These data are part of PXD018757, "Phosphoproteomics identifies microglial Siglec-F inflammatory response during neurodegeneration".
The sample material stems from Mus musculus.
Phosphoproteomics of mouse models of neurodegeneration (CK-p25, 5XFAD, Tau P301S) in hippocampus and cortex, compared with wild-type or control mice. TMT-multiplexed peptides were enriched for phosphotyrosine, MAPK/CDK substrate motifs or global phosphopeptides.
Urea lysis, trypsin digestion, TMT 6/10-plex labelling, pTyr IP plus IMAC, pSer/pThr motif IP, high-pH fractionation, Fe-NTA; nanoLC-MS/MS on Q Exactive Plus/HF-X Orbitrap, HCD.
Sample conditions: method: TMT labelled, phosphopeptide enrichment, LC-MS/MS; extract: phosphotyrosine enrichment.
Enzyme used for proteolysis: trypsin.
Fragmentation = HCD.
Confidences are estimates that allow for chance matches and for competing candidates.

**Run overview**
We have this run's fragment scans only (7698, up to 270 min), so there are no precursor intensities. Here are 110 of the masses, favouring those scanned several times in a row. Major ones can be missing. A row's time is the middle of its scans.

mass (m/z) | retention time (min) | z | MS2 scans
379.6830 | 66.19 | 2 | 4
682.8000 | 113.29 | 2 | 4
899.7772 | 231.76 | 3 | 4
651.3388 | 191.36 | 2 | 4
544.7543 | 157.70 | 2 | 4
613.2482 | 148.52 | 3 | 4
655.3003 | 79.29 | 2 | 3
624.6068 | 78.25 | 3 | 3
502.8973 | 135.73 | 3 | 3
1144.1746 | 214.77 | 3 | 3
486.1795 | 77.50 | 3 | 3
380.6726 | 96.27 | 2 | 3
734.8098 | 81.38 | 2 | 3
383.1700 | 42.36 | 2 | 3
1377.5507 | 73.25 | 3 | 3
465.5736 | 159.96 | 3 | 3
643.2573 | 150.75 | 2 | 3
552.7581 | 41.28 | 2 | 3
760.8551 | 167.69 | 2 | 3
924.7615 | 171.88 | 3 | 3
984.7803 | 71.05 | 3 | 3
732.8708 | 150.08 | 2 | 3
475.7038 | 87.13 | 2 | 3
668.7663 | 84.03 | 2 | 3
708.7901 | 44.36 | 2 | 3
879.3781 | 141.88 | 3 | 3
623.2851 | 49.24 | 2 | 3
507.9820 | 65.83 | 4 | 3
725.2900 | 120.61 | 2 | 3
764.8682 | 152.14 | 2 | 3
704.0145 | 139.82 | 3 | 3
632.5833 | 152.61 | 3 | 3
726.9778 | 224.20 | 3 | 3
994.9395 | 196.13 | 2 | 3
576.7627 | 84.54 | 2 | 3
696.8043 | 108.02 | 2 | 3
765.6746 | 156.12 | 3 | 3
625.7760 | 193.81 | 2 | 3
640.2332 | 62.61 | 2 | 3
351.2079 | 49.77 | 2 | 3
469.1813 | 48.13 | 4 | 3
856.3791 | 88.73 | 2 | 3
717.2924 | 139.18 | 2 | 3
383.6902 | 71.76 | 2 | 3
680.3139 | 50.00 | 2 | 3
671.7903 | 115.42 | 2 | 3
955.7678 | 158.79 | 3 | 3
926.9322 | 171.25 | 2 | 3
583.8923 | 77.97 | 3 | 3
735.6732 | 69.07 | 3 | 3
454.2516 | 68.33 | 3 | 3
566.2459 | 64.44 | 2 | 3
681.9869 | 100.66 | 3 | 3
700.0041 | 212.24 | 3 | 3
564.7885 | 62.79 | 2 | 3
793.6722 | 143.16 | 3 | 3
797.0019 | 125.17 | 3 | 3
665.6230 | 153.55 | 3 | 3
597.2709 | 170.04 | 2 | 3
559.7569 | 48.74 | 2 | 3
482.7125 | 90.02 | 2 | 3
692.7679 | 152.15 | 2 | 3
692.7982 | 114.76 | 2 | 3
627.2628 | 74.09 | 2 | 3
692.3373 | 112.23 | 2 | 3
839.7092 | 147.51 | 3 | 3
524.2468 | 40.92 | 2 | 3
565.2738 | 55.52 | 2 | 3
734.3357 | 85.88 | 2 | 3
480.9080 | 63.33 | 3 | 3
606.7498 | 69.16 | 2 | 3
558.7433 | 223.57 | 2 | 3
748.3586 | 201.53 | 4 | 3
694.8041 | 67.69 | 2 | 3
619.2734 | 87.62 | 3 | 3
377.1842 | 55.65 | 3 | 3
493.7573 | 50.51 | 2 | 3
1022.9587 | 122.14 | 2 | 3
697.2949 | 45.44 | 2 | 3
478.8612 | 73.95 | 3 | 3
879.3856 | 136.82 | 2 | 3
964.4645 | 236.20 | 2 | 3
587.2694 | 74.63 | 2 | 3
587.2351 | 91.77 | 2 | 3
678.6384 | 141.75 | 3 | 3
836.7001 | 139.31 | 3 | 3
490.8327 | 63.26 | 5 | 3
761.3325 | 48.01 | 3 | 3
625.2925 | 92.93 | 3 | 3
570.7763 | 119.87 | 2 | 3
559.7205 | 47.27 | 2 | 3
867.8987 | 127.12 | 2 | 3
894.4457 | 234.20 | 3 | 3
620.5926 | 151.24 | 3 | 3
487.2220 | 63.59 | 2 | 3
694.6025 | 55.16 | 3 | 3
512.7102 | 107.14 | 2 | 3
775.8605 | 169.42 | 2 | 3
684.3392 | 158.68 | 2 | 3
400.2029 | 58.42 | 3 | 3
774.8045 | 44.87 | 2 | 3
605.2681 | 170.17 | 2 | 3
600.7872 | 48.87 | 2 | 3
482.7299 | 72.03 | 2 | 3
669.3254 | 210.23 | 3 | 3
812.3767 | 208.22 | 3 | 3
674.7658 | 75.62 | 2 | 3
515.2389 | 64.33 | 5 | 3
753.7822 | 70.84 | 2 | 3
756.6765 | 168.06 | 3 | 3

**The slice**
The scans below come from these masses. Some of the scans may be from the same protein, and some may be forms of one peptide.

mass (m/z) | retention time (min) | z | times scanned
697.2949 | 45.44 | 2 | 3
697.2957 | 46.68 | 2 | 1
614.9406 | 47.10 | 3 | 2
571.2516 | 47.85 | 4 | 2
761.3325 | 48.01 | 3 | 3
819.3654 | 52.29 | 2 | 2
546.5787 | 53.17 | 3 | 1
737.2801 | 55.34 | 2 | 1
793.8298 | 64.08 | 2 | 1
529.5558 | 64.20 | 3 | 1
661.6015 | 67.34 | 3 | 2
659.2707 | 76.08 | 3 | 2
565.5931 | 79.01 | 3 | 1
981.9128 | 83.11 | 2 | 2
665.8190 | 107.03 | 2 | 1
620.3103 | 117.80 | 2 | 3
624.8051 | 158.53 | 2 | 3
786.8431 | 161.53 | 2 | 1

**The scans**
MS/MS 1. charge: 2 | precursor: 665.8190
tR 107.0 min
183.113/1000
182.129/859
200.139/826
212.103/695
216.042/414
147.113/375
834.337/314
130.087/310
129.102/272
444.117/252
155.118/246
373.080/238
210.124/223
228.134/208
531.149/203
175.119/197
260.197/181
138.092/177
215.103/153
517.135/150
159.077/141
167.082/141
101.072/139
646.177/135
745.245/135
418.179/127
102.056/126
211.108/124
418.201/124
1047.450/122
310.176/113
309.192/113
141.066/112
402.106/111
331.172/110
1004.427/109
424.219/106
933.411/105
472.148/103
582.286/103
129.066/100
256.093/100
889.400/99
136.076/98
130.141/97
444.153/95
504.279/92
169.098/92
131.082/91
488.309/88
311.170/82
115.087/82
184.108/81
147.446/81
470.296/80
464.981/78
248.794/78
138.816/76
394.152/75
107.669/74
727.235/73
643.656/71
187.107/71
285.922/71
Fragment annotation:
a2	200.139
imm(Y(ph))	216.042
y1	147.113
y1-NH3	130.087
y1-H2O	129.102
internal AY[Phospho]E	444.117
b2-H2O	210.124
b2	228.134
internal SAY[Phospho]E	531.149
y2	260.197
internal DSAY[Phospho]	517.135
a1	101.072
imm(E)	102.056
b2-NH3	211.108
b3-NH3	310.176
b3-H2O	309.192
internal SAY[Phospho]	402.106
y8	1004.427
b4-H2O	424.219
internal Y[Phospho]EV	472.148
b6-H2O	582.286
y7	889.400
imm(Y)	136.076
y4	488.309
y4-H2O	470.296
Assignment: QVVDSAY[Phospho]EVIK (prob. 80%); else QVVDS[Phospho]AYEVIK (prob. 20%)
From: L-lactate dehydrogenase A chain (Ldha, P06151)

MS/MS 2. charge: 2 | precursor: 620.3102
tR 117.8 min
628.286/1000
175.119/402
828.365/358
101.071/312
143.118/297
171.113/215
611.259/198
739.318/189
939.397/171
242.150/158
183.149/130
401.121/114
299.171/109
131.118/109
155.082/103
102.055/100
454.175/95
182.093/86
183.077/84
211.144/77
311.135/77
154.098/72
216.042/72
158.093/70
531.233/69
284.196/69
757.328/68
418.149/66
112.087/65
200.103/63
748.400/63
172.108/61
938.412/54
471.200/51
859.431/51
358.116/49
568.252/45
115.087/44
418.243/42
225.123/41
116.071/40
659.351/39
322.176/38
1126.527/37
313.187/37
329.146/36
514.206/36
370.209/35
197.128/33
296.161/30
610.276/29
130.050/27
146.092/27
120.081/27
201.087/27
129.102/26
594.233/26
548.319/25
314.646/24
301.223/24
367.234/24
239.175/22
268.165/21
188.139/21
Fragment annotation:
y4	628.286
y1	175.119
y6	828.365
imm(Q)	101.071
a2	143.118
b2	171.113
y4-NH3	611.259
y5-H2O	739.318
y7-NH3	939.397
internal IQ	242.150
internal PL-CO	183.149
y2-NH3	401.121
internal GIQ	299.171
imm(E)	102.055
internal PLY[Phospho]	454.175
internal AE-H2O	183.077
internal PL	211.144
internal QAE-H2O	311.135
imm(Y(ph))	216.042
y1-NH3	158.093
y3	531.233
b3	284.196
y5	757.328
y2	418.149
imm(R-NH3)	112.087
internal QA	200.103
internal QA-CO	172.108
y7-H2O	938.412
y9	1126.527
internal IQA	313.187
internal QAE	329.146
y3-NH3	514.206
internal GIQA	370.209
y4-H2O	610.276
internal AE	201.087
Assignment: LGIQAEPLY[Phospho]R (prob. 99%)
From: Microtubule-associated protein 1A (Map1a, Q9QYR6)

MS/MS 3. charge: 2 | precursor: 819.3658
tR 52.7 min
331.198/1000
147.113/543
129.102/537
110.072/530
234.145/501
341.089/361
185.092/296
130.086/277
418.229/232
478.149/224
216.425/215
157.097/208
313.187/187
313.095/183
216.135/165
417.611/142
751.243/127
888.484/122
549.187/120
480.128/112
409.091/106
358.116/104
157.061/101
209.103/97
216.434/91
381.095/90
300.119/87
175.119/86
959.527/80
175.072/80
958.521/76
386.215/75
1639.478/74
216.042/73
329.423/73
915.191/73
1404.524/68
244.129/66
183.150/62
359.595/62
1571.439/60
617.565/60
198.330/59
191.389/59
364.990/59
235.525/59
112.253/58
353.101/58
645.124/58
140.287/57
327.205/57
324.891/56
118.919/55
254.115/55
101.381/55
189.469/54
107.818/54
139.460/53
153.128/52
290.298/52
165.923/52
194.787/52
Fragment annotation:
y3	331.198
y1	147.113
y1-H2O	129.102
imm(H)	110.072
y2	234.145
internal PY[Phospho]	341.089
internal SP	185.092
y1-NH3	130.086
y4	418.229
internal PY[Phospho]H	478.149
internal SP-CO	157.097
y3-H2O	313.187
internal PY[Phospho]-CO	313.095
y2-H2O	216.135
b6	751.243
internal PY[Phospho]HA	549.187
internal HA	209.103
internal Y[Phospho]H	381.095
b3	300.119
y10 isotope	959.527
a2	175.072
y10	958.521
imm(Y(ph))	216.042
internal Y[Phospho]H-CO	353.101
Assignment: SDPY[Phospho]HATTGPLSPSK (prob. 60%); else S[Phospho]DPYHATTGPLSPSK (prob. 35%)
From: Gap junction alpha-1 protein (Gja1, P23242)

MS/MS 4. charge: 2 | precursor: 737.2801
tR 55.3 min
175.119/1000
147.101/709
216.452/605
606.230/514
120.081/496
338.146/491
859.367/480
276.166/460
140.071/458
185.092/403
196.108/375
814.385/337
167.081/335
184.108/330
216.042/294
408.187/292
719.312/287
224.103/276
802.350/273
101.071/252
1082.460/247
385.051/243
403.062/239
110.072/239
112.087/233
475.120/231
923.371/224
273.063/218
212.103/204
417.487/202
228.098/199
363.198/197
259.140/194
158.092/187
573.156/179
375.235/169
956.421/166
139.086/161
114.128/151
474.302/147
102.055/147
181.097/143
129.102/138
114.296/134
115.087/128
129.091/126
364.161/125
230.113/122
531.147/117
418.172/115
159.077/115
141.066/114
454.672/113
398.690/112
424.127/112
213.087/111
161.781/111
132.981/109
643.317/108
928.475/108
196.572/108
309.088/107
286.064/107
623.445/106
Fragment annotation:
y1	175.119
y4	606.230
y7-CH4SO	859.367
y2	276.166
imm(Y(ph))	216.042
y5	719.312
y6-CH4SO	802.350
a1	101.071
imm(R-NH3)	112.087
y7	923.371
b2-H2O	212.103
y3	363.198
a3	259.140
y1-NH3	158.092
y8-CH4SO	956.421
b2	230.113
b2-NH3	213.087
Assignment: QTGS[Phospho]PGM[Oxidation]IY[Phospho]STR (prob. 99%)
From: Voltage-gated potassium channel subunit beta-2 (Kcnab2, P62482)

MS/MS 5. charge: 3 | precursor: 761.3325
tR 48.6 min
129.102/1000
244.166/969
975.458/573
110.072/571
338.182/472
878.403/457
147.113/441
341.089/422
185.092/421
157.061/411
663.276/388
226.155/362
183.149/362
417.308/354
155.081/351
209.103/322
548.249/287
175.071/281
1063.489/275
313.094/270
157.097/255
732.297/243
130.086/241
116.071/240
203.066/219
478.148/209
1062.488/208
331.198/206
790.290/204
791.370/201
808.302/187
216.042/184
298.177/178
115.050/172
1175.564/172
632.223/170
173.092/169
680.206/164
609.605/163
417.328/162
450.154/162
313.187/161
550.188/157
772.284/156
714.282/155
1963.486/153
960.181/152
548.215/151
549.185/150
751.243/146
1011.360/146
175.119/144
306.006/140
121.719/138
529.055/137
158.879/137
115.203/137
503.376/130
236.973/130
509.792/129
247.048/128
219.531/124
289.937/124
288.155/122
Fragment annotation:
y1-H2O	129.102
y2	244.166
y9	975.458
imm(H)	110.072
y8	878.403
y1	147.113
y6	663.276
y2-H2O	226.155
y5	548.249
a2	175.071
y10 isotope	1063.489
y3-H2O^2+	157.097
y1-NH3	130.086
b2	203.066
internal PY[Phospho]H	478.148
y10	1062.488
y3	331.198
y7	791.370
imm(Y(ph))	216.042
internal PLS	298.177
y11	1175.564
b5	680.206
y3-H2O	313.187
internal PY[Phospho]HA	549.185
b6	751.243
Assignment: SDPY[Phospho]HATTGPLSPSKDC[Carbamidomethyl]GSPK (prob. 98%)
From: Gap junction alpha-1 protein (Gja1, P23242)

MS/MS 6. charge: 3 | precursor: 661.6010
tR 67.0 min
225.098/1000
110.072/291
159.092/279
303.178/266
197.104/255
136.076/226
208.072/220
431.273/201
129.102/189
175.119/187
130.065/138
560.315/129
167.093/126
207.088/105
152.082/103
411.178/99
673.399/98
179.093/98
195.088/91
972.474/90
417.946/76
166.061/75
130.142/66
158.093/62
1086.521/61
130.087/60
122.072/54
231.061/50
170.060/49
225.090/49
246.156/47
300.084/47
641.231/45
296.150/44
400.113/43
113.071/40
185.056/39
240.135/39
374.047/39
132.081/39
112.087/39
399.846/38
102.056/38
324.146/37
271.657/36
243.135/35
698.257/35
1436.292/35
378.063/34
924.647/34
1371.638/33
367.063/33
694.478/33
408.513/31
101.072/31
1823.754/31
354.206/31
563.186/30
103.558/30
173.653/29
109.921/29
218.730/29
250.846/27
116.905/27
Fragment annotation:
b2	225.098
imm(H)	110.072
imm(W)	159.092
y3	303.178
a2	197.104
y4	431.273
y1	175.119
y5	560.315
b2-H2O	207.088
b3	411.178
y6	673.399
y9-H3PO4	972.474
y1-NH3	158.093
y10-H3PO4	1086.521
internal DD	231.061
y2	246.156
b5	641.231
internal HW-CO	296.150
imm(R-NH3)	112.087
imm(E)	102.056
internal HW	324.146
y5-H2O^2+	271.657
internal LE	243.135
b6	698.257
Assignment: SHWDDGTNDS[Phospho]DLEKGAR (prob. 98%)
From: Microtubule-associated protein 1A (Map1a, Q9QYR6)

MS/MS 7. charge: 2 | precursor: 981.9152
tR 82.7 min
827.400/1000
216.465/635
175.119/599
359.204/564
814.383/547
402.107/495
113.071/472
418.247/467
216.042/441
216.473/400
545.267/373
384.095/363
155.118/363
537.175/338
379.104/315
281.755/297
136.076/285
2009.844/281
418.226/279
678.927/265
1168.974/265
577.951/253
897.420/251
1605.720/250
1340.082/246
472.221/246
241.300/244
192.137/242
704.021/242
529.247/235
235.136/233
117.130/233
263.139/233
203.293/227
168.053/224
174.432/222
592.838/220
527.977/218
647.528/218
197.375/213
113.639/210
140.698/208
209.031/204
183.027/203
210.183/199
Fragment annotation:
y8	827.400
y1	175.119
y3	359.204
b3	402.107
imm(Y(ph))	216.042
y5	545.267
b3-H2O	384.095
imm(Y)	136.076
Assignment: ASY[Phospho]YVVSGNDPANGEPSR (prob. 60%)
From: Microtubule-associated protein 1A (Map1a, Q9QYR6), if the peptide is right

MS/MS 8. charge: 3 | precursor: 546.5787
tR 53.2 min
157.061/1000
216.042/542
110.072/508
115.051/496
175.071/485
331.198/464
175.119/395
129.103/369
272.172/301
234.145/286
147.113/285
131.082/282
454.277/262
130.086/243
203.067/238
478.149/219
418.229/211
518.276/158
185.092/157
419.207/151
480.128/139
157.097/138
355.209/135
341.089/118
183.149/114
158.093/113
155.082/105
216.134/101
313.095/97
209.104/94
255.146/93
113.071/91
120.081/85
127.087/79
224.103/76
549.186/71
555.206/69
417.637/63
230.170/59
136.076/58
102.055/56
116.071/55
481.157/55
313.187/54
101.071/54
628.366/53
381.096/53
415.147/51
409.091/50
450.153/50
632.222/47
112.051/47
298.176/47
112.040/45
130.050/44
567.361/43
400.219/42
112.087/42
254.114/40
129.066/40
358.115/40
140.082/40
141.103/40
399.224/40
Fragment annotation:
imm(H)	110.072
a2	175.071
y3	331.198
y1-H2O	129.103
y2	234.145
y1	147.113
y1-NH3	130.086
b2	203.067
y4	418.229
y3-H2O^2+	157.097
y2-H2O	216.134
imm(Y)	136.076
y3-H2O	313.187
y6	628.366
internal PLS	298.176
y4-H2O	400.219
Assignment: SDPYHAT[Phospho]TGPLSPSK (prob. 35%); else SDPY[Phospho]HATTGPLSPSK (prob. 30%); else SDPYHATT[Phospho]GPLSPSK (prob. 25%)
From: Gap junction alpha-1 protein (Gja1, P23242)

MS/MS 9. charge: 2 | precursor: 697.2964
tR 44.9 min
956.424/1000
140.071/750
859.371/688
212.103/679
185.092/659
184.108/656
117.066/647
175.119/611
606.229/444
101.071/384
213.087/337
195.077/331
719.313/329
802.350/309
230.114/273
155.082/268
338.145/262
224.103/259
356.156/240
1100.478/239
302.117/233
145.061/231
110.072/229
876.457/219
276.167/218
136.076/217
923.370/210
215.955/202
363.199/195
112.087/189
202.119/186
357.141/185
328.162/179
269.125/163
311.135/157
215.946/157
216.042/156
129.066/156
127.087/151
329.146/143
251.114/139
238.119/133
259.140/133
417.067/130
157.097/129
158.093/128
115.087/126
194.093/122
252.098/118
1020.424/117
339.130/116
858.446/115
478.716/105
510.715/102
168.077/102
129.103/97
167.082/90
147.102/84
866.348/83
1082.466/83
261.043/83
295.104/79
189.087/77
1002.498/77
Relative to scan 4, the neutral mass is about 79.97 Da lighter. Recurring here: that scan's b2, y1, y2, y3, y4, y5 and y7.
Fragment annotation:
y8-CH4SO	956.424
y7-CH4SO	859.371
b2-H2O	212.103
y1	175.119
y4	606.229
a1	101.071
b2-NH3	213.087
y5	719.313
y6-CH4SO	802.350
b2	230.114
b4-H2O	356.156
y10-CH4SO	1100.478
internal PGM[Oxidation]	302.117
y2	276.167
imm(Y)	136.076
y7	923.370
y3	363.199
imm(R-NH3)	112.087
a2	202.119
b4-NH3	357.141
b3-H2O	269.125
imm(Y(ph))	216.042
a3	259.140
y1-NH3	158.093
y8	1020.424
y8-CH4SO^2+	478.716
y8^2+	510.715
y6	866.348
Assignment: QTGSPGM[Oxidation]IY[Phospho]STR (prob. 99%)
From: Voltage-gated potassium channel subunit beta-2 (Kcnab2, P62482)

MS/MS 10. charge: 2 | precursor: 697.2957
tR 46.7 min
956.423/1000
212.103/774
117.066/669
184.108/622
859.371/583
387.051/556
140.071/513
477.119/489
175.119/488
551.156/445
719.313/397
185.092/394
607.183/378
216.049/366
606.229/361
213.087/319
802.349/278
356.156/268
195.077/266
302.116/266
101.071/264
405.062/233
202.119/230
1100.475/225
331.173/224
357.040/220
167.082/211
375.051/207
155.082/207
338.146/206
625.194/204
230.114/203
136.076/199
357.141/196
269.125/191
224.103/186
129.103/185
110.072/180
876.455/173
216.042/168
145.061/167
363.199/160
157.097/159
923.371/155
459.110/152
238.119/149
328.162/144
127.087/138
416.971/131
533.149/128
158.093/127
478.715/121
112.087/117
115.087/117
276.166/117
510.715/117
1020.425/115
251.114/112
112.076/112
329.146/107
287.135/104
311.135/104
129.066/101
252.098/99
The same precursor as scan 9, but 2 min later. The peaks in common include scan 9's y1, y2, y3, y4, y5, y7, y8 and y8^2+.
Fragment annotation:
y8-CH4SO	956.423
b2-H2O	212.103
y7-CH4SO	859.371
y1	175.119
y5	719.313
y4	606.229
b2-NH3	213.087
y6-CH4SO	802.349
b4-H2O	356.156
internal PGM[Oxidation]	302.116
a1	101.071
a2	202.119
y10-CH4SO	1100.475
b2	230.114
imm(Y)	136.076
b4-NH3	357.141
b3-H2O	269.125
imm(Y(ph))	216.042
y3	363.199
y7	923.371
y1-NH3	158.093
y8-CH4SO^2+	478.715
imm(R-NH3)	112.087
y2	276.166
y8^2+	510.715
y8	1020.425
b3	287.135
Assignment: QTGSPGM[Oxidation]IY[Phospho]STR (prob. 99%)
From: Voltage-gated potassium channel subunit beta-2 (Kcnab2, P62482)

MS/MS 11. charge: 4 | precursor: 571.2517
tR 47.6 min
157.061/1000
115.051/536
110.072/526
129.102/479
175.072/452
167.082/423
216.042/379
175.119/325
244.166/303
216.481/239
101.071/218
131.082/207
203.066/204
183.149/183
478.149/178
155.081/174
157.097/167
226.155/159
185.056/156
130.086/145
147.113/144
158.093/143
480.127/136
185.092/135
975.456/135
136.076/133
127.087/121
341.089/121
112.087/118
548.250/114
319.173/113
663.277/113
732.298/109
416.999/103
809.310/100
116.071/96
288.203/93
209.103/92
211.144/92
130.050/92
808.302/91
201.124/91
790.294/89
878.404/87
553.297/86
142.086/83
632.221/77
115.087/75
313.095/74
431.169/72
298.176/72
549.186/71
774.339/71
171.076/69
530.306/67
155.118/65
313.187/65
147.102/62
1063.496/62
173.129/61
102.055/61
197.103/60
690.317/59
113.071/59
Fragment annotation:
imm(H)	110.072
y1-H2O	129.102
a2	175.072
imm(Y(ph))	216.042
y2	244.166
b2	203.066
internal PY[Phospho]H	478.149
y3-H2O^2+	157.097
y2-H2O	226.155
b2-H2O	185.056
y1-NH3	130.086
y1	147.113
y9	975.456
imm(Y)	136.076
y5	548.250
y6	663.277
y8	878.404
internal PLS	298.176
internal PY[Phospho]HA	549.186
y7-NH3	774.339
y3-H2O	313.187
Assignment: SDPY[Phospho]HATTGPLSPSKDC[Carbamidomethyl]GSPK (prob. 40%); else SDPYHATTGPLS[Phospho]PSKDC[Carbamidomethyl]GSPK (prob. 20%); else SDPYHAT[Phospho]TGPLSPSKDC[Carbamidomethyl]GSPK (prob. 10%); else SDPYHATT[Phospho]GPLSPSKDC[Carbamidomethyl]GSPK (prob. 10%)
From: Gap junction alpha-1 protein (Gja1, P23242)

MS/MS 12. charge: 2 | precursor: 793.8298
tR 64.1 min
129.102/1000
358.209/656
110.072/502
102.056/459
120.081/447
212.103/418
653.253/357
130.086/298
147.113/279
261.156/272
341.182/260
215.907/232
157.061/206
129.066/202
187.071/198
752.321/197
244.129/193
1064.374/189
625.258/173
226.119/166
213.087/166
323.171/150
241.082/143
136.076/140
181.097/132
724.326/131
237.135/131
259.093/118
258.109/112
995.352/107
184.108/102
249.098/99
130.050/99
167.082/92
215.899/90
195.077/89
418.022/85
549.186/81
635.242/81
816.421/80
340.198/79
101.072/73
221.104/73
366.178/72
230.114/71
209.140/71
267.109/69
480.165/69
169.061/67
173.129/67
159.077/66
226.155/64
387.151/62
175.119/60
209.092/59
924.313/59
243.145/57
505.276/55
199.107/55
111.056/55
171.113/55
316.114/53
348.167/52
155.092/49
Fragment annotation:
y1-H2O	129.102
y3	358.209
imm(H)	110.072
imm(E)	102.056
imm(F)	120.081
internal PN	212.103
b6	653.253
y1-NH3	130.086
y1	147.113
y2	261.156
y3-NH3	341.182
b2	129.066
internal GE	187.071
b7	752.321
y2-NH3	244.129
b9-H2O	1064.374
a6	625.258
internal EE-H2O	241.082
imm(Y)	136.076
a7	724.326
internal HV	237.135
internal EE	259.093
b3	258.109
b8	995.352
internal PN-CO	184.108
internal EH-H2O	249.098
b6-H2O	635.242
y3-H2O	340.198
a2	101.072
internal EHV	366.178
a3	230.114
internal HV-CO	209.140
internal EH	267.109
internal HVY[Phospho]	480.165
internal GE-H2O	169.061
internal GE-CO	159.077
b4	387.151
y2-H2O	243.145
y4	505.276
b2-H2O	111.056
internal GEE	316.114
internal EHV-H2O	348.167
Assignment: AGEEEHVY[Phospho]SFPNK (prob. 98%)
From: Paxillin (Pxn, Q8VI36)

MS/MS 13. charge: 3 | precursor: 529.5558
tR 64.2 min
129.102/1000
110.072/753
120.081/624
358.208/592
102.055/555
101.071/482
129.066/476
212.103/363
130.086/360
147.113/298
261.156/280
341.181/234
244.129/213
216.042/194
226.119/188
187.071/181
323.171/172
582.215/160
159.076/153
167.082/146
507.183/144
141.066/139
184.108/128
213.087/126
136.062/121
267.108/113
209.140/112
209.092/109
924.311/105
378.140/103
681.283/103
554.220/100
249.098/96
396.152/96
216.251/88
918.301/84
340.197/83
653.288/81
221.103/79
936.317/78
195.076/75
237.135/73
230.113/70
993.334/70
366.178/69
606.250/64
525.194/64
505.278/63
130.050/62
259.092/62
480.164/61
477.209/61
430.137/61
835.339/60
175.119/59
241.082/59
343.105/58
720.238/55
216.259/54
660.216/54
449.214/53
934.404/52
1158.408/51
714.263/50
Same neutral mass as scan 12, in a different charge state and at about the same time. The peaks in common include scan 12's b2, y1, y2, y3 and y4.
Fragment annotation:
y1-H2O	129.102
imm(H)	110.072
imm(F)	120.081
y3	358.208
imm(E)	102.055
a2	101.071
b2	129.066
internal PN	212.103
y1-NH3	130.086
y1	147.113
y2	261.156
y3-NH3	341.181
y2-NH3	244.129
imm(Y(ph))	216.042
internal GE	187.071
internal GE-CO	159.076
internal PN-CO	184.108
internal EH	267.108
internal HV-CO	209.140
internal EEH-H2O	378.140
internal EH-H2O	249.098
internal EEH	396.152
y3-H2O	340.197
internal HV	237.135
a3	230.113
internal EHV	366.178
internal EEEH	525.194
y4	505.278
internal EE	259.092
internal HVY[Phospho]	480.164
internal VY[Phospho]S	430.137
y6	835.339
internal EE-H2O	241.082
internal VY[Phospho]	343.105
y7	934.404
Assignment: AGEEEHVY[Phospho]SFPNK (prob. 90%); else AGEEEHVYS[Phospho]FPNK (prob. 10%)
From: Paxillin (Pxn, Q8VI36)

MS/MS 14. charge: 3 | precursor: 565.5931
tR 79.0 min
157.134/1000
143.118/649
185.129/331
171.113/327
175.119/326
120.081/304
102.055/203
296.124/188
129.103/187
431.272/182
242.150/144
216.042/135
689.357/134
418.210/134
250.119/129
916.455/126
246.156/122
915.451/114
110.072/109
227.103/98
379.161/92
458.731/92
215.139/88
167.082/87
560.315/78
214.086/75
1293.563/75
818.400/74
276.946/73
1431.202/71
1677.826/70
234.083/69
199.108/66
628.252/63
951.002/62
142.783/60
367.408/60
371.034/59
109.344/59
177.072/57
Fragment annotation:
a2	157.134
b2	185.129
y1	175.119
imm(E)	102.055
y4	431.272
b3	242.150
y6	689.357
y8 isotope	916.455
y2	246.156
y8	915.451
y5	560.315
y7	818.400
Assignment: ALGLEES[Phospho]PEEEGKAR (prob. 99%)
From: Microtubule-associated protein 1A (Map1a, Q9QYR6)

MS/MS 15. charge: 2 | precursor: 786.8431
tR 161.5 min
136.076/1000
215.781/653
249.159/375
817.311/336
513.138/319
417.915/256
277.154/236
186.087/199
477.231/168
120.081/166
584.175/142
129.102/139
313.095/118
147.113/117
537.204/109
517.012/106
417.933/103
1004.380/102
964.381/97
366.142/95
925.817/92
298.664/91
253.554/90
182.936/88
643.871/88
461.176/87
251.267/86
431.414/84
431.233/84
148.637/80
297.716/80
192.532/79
Fragment annotation:
imm(Y)	136.076
a2	249.159
y7	817.311
internal PY[Phospho]GD	513.138
b2	277.154
internal AN	186.087
y5	477.231
imm(F)	120.081
internal PY[Phospho]GDA	584.175
y1-H2O	129.102
y1	147.113
y8	964.381
Assignment: IYANFFPY[Phospho]GDASK (prob. 90%)
From: Neuron-specific calcium-binding protein hippocalcin (Hpca, P84075) (or a close relative)

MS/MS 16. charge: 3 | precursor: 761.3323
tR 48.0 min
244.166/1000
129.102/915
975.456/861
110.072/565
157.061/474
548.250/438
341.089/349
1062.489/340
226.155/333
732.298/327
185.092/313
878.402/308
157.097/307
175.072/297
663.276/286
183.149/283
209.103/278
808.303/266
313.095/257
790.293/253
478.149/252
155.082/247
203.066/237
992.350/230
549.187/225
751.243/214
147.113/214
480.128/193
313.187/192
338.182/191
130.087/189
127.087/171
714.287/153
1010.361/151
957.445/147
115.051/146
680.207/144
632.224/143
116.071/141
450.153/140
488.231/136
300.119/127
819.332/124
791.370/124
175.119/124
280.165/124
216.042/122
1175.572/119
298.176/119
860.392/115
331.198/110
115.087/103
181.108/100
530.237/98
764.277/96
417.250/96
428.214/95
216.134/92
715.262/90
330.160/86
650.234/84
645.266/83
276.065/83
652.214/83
The same precursor as scan 5. Shared peaks include scan 5's y3, y5, y6, y7, y8, y9, y10 and y11.
Fragment annotation:
y2	244.166
y1-H2O	129.102
y9	975.456
imm(H)	110.072
y5	548.250
internal PY[Phospho]	341.089
y10	1062.489
y2-H2O	226.155
internal SP	185.092
y8	878.402
y3-H2O^2+	157.097
a2	175.072
y6	663.276
internal HA	209.103
internal PY[Phospho]-CO	313.095
internal PY[Phospho]H	478.149
internal GP	155.082
b2	203.066
b9-H2O	992.350
internal PY[Phospho]HA	549.187
b6	751.243
y1	147.113
y3-H2O	313.187
y1-NH3	130.087
internal GP-CO	127.087
b9	1010.361
y9-H2O	957.445
b5	680.207
y9^2+	488.231
b3	300.119
y7	791.370
internal PLS-H2O	280.165
imm(Y(ph))	216.042
y11	1175.572
internal PLS	298.176
y8-H2O	860.392
y3	331.198
internal HA-CO	181.108
y5-H2O	530.237
internal PSKD	428.214
internal SK	216.134
internal PY[Phospho]HAT	650.234
y6-H2O	645.266
internal DC[Carbamidomethyl]	276.065
a5	652.214
Assignment: SDPY[Phospho]HATTGPLSPSKDC[Carbamidomethyl]GSPK (prob. 98%)
From: Gap junction alpha-1 protein (Gja1, P23242)

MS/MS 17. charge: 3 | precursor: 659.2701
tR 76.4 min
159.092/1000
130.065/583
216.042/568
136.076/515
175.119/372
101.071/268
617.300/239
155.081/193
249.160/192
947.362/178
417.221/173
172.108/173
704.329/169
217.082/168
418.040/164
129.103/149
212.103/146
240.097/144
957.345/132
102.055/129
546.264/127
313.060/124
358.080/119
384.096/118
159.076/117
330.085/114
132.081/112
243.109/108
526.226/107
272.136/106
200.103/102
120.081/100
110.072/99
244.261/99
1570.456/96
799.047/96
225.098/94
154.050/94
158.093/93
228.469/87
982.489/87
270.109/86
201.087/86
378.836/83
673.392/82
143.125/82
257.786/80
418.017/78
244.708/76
Fragment annotation:
imm(W)	159.092
imm(Y(ph))	216.042
imm(Y)	136.076
y1	175.119
a1	101.071
y5	617.300
y7	947.362
y3	417.221
a2	172.108
y6	704.329
internal SE	217.082
imm(E)	102.055
y4	546.264
internal NY[Phospho]	358.080
internal AS	159.076
internal NY[Phospho]-CO	330.085
internal QN	243.109
b5-H2O	526.226
y2-NH3	272.136
b2	200.103
y1-NH3	158.093
b3-NH3	270.109
internal AE	201.087
Assignment: QASEQNWANY[Phospho]SAEQNR (prob. 90%)
From: Gap junction alpha-1 protein (Gja1, P23242)

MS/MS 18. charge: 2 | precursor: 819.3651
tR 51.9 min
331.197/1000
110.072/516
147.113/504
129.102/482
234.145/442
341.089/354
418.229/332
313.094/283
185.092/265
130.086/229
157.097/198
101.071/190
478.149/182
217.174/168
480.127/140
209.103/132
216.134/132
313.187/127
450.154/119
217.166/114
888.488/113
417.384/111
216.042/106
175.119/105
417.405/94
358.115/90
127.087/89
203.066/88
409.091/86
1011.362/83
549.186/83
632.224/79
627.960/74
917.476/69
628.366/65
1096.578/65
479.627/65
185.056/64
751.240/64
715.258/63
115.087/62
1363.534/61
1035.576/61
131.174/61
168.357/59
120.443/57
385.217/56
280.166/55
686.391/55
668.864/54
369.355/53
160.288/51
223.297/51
Compared with scan 16, this peptide measures about 644.26 Da lighter. The peaks in common include scan 16's b2, b6 and y1. Shifted by that mass: scan 16's y8 to 234.145 (y2 here), y9 to 331.197 (y3 here), y10 to 418.229 (y4 here).
Fragment annotation:
y3	331.197
imm(H)	110.072
y1	147.113
y1-H2O	129.102
y2	234.145
internal PY[Phospho]	341.089
y4	418.229
internal PY[Phospho]-CO	313.094
internal SP	185.092
y1-NH3	130.086
internal SP-CO	157.097
internal PY[Phospho]H	478.149
internal HA	209.103
y2-H2O	216.134
y3-H2O	313.187
imm(Y(ph))	216.042
b2	203.066
internal PY[Phospho]HA	549.186
y6	628.366
b2-H2O	185.056
b6	751.240
Assignment: SDPY[Phospho]HATTGPLSPSK (prob. 60%); else S[Phospho]DPYHATTGPLSPSK (prob. 25%); else SDPYHAT[Phospho]TGPLSPSK (prob. 15%)
From: Gap junction alpha-1 protein (Gja1, P23242)

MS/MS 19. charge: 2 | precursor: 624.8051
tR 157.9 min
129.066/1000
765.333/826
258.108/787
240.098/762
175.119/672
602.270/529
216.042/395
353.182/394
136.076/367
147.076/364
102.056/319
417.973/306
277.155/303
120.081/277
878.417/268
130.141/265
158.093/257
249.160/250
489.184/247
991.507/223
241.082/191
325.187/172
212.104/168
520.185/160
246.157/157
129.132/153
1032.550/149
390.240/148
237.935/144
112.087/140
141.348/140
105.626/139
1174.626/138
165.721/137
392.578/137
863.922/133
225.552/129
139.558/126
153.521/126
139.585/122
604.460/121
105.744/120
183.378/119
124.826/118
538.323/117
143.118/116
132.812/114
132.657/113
Fragment annotation:
y5	765.333
b2	258.108
b2-H2O	240.098
y1	175.119
y4	602.270
imm(Y(ph))	216.042
b3-H2O	353.182
imm(Y)	136.076
a1	102.056
internal LY	277.155
y6	878.417
y1-NH3	158.093
internal LY-CO	249.160
y3	489.184
y7	991.507
b2-NH3	241.082
internal YLY[Phospho]	520.185
y2	246.157
internal LLY	390.240
imm(R-NH3)	112.087
Assignment: EQLLYLY[Phospho]AR (prob. 99%)
From: Acyl-CoA-binding domain-containing protein 6 (Acbd6, Q9D061)

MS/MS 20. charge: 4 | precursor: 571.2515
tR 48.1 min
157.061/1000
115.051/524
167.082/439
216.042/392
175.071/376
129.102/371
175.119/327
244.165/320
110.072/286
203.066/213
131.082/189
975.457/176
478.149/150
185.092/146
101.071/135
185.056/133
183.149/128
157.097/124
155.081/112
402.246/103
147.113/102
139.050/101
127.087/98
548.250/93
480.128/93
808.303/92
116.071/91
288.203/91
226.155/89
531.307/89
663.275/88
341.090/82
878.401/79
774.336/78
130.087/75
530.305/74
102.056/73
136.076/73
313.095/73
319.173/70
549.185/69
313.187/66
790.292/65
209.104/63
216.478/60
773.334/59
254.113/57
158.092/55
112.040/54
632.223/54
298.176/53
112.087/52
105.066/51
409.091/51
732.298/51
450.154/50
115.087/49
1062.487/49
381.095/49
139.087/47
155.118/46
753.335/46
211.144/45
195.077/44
The same neutral mass as scan 5, at another charge and at about the same time. Recurring here: that scan's b2, y1, y2, y5, y6, y8, y9 and y10.
Fragment annotation:
imm(Y(ph))	216.042
a2	175.071
y1-H2O	129.102
y2	244.165
imm(H)	110.072
b2	203.066
y9	975.457
internal PY[Phospho]H	478.149
b2-H2O	185.056
y3-H2O^2+	157.097
y1	147.113
y5	548.250
y2-H2O	226.155
y6	663.275
y8	878.401
y1-NH3	130.087
imm(Y)	136.076
internal PY[Phospho]HA	549.185
y3-H2O	313.187
internal PLS	298.176
y10	1062.487
Assignment: SDPY[Phospho]HATTGPLSPSKDC[Carbamidomethyl]GSPK (prob. 60%); else SDPYHAT[Phospho]TGPLSPSKDC[Carbamidomethyl]GSPK (prob. 15%); else SDPYHATT[Phospho]GPLSPSKDC[Carbamidomethyl]GSPK (prob. 15%)
From: Gap junction alpha-1 protein (Gja1, P23242)

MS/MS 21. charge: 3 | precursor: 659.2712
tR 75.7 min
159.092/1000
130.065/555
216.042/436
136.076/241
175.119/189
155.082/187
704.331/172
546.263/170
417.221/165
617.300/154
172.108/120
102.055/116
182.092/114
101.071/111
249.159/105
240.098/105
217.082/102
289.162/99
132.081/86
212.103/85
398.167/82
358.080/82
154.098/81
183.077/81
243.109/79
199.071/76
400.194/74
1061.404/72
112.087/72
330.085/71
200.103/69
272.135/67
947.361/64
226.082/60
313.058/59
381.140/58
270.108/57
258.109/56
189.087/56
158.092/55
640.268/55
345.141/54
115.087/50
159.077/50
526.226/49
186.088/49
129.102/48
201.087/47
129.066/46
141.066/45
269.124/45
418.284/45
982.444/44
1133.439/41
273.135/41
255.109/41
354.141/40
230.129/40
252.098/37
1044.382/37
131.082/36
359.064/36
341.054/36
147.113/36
Same precursor as scan 17. Shared peaks include scan 17's b2, y1, y3, y4, y5, y6 and y7.
Fragment annotation:
imm(W)	159.092
imm(Y(ph))	216.042
imm(Y)	136.076
y1	175.119
y6	704.331
y4	546.263
y3	417.221
y5	617.300
a2	172.108
imm(E)	102.055
b2-H2O	182.092
a1	101.071
internal EQ-H2O	240.098
internal SE	217.082
y2	289.162
b4-H2O	398.167
internal NY[Phospho]	358.080
b2-NH3	183.077
internal QN	243.109
internal SE-H2O	199.071
y3-NH3	400.194
y8	1061.404
imm(R-NH3)	112.087
internal NY[Phospho]-CO	330.085
b2	200.103
y2-NH3	272.135
y7	947.361
b3-NH3	270.108
internal EQ	258.109
internal SE-CO	189.087
y1-NH3	158.092
b6-H2O	640.268
internal SEQ	345.141
internal AS	159.077
b5-H2O	526.226
internal AN	186.088
internal AE	201.087
internal AS-H2O	141.066
b3-H2O	269.124
y8-NH3	1044.382
internal AS-CO	131.082
Assignment: QASEQNWANY[Phospho]SAEQNR (prob. 99%)
From: Gap junction alpha-1 protein (Gja1, P23242)

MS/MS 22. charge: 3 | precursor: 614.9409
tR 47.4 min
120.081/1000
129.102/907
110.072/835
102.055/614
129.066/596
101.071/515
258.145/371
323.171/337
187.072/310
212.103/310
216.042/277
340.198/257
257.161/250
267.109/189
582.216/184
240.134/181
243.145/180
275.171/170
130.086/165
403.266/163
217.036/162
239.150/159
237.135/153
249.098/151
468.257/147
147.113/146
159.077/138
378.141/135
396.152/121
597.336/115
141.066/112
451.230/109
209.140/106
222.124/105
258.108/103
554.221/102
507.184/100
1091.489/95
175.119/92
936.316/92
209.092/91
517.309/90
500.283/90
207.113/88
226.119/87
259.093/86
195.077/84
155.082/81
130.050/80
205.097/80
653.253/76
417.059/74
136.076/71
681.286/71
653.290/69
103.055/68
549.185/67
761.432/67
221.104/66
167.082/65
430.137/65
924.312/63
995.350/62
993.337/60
Relative to scan 13, this peptide measures about 256.16 Da heavier. Shared peaks include that scan's b2 and y1. Moved by the same mass: that scan's y2 to 517.309 (y4 here), y4 to 761.432 (y6 here), y6 to 1091.489 (y8 here).
Fragment annotation:
imm(F)	120.081
y1-H2O	129.102
imm(H)	110.072
imm(E)	102.055
b2	129.066
a2	101.071
y2-NH3	258.145
imm(Y(ph))	216.042
internal PNK	340.198
y2-H2O	257.161
y2	275.171
y1-NH3	130.086
y3	403.266
internal PNKQ	468.257
y1	147.113
internal EEH-H2O	378.141
internal EEH	396.152
y5-NH3	597.336
b3	258.108
y8	1091.489
y4	517.309
y4-NH3	500.283
b6	653.253
imm(Y)	136.076
y6	761.432
internal VY[Phospho]S	430.137
b8	995.350
Assignment: AGEEEHVY[Phospho]SFPNKQK (prob. 98%)
From: Paxillin (Pxn, Q8VI36)

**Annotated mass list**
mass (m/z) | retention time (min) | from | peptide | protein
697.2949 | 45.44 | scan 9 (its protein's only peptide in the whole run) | QTGSPGM[Oxidation]IY[Phospho]STR | Kcnab2 (rests on one peptide)
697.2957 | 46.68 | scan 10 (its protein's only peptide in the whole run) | QTGSPGM[Oxidation]IY[Phospho]STR | Kcnab2 (rests on one peptide)
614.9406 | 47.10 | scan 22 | AGEEEHVY[Phospho]SFPNKQK | Pxn
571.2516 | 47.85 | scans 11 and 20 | SDPY[Phospho]HATTGPLSPSKDC[Carbamidomethyl]GSPK (site uncertain) | Gja1
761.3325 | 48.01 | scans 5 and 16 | SDPY[Phospho]HATTGPLSPSKDC[Carbamidomethyl]GSPK | Gja1
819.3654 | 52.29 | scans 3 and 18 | SDPY[Phospho]HATTGPLSPSK (site uncertain) | Gja1
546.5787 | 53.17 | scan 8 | SDPYHAT[Phospho]TGPLSPSK (site uncertain) | Gja1
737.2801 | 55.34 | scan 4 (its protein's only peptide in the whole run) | QTGS[Phospho]PGM[Oxidation]IY[Phospho]STR | Kcnab2 (rests on one peptide)
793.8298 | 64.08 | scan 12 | AGEEEHVY[Phospho]SFPNK | Pxn
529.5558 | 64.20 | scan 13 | AGEEEHVY[Phospho]SFPNK (site uncertain) | Pxn
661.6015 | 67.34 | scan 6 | SHWDDGTNDS[Phospho]DLEKGAR | Map1a
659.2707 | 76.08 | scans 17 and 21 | QASEQNWANY[Phospho]SAEQNR | Gja1
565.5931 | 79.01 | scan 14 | ALGLEES[Phospho]PEEEGKAR | Map1a
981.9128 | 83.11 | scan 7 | ASY[Phospho]YVVSGNDPANGEPSR (uncertain) | Map1a, if the peptide is right
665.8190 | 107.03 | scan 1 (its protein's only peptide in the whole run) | QVVDSAY[Phospho]EVIK (site uncertain) | Ldha (rests on one peptide)
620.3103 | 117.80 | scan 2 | LGIQAEPLY[Phospho]R | Map1a
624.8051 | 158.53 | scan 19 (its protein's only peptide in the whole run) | EQLLYLY[Phospho]AR | Acbd6 (rests on one peptide)
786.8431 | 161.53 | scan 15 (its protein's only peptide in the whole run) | IYANFFPY[Phospho]GDASK | Hpca (or a close relative) (rests on one peptide)

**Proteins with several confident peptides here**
- Scans 2, 6 and 14: 3 peptides of Microtubule-associated protein 1A (Map1a, Q9QYR6). These scans cover residues 169-178, 1600-1614 and 2073-2089 of its 2776 residues. Scan 7 may belong here too.
- Scans 3, 5, 8, 11, 16, 17, 18, 20 and 21: 3 peptides of Gap junction alpha-1 protein (Gja1, P23242). These scans cover residues 244-264 and 304-319 of its 382 residues.
- Scans 12, 13 and 22: 2 peptides of Paxillin (Pxn, Q8VI36). These scans cover residues 111-125 of its 591 residues.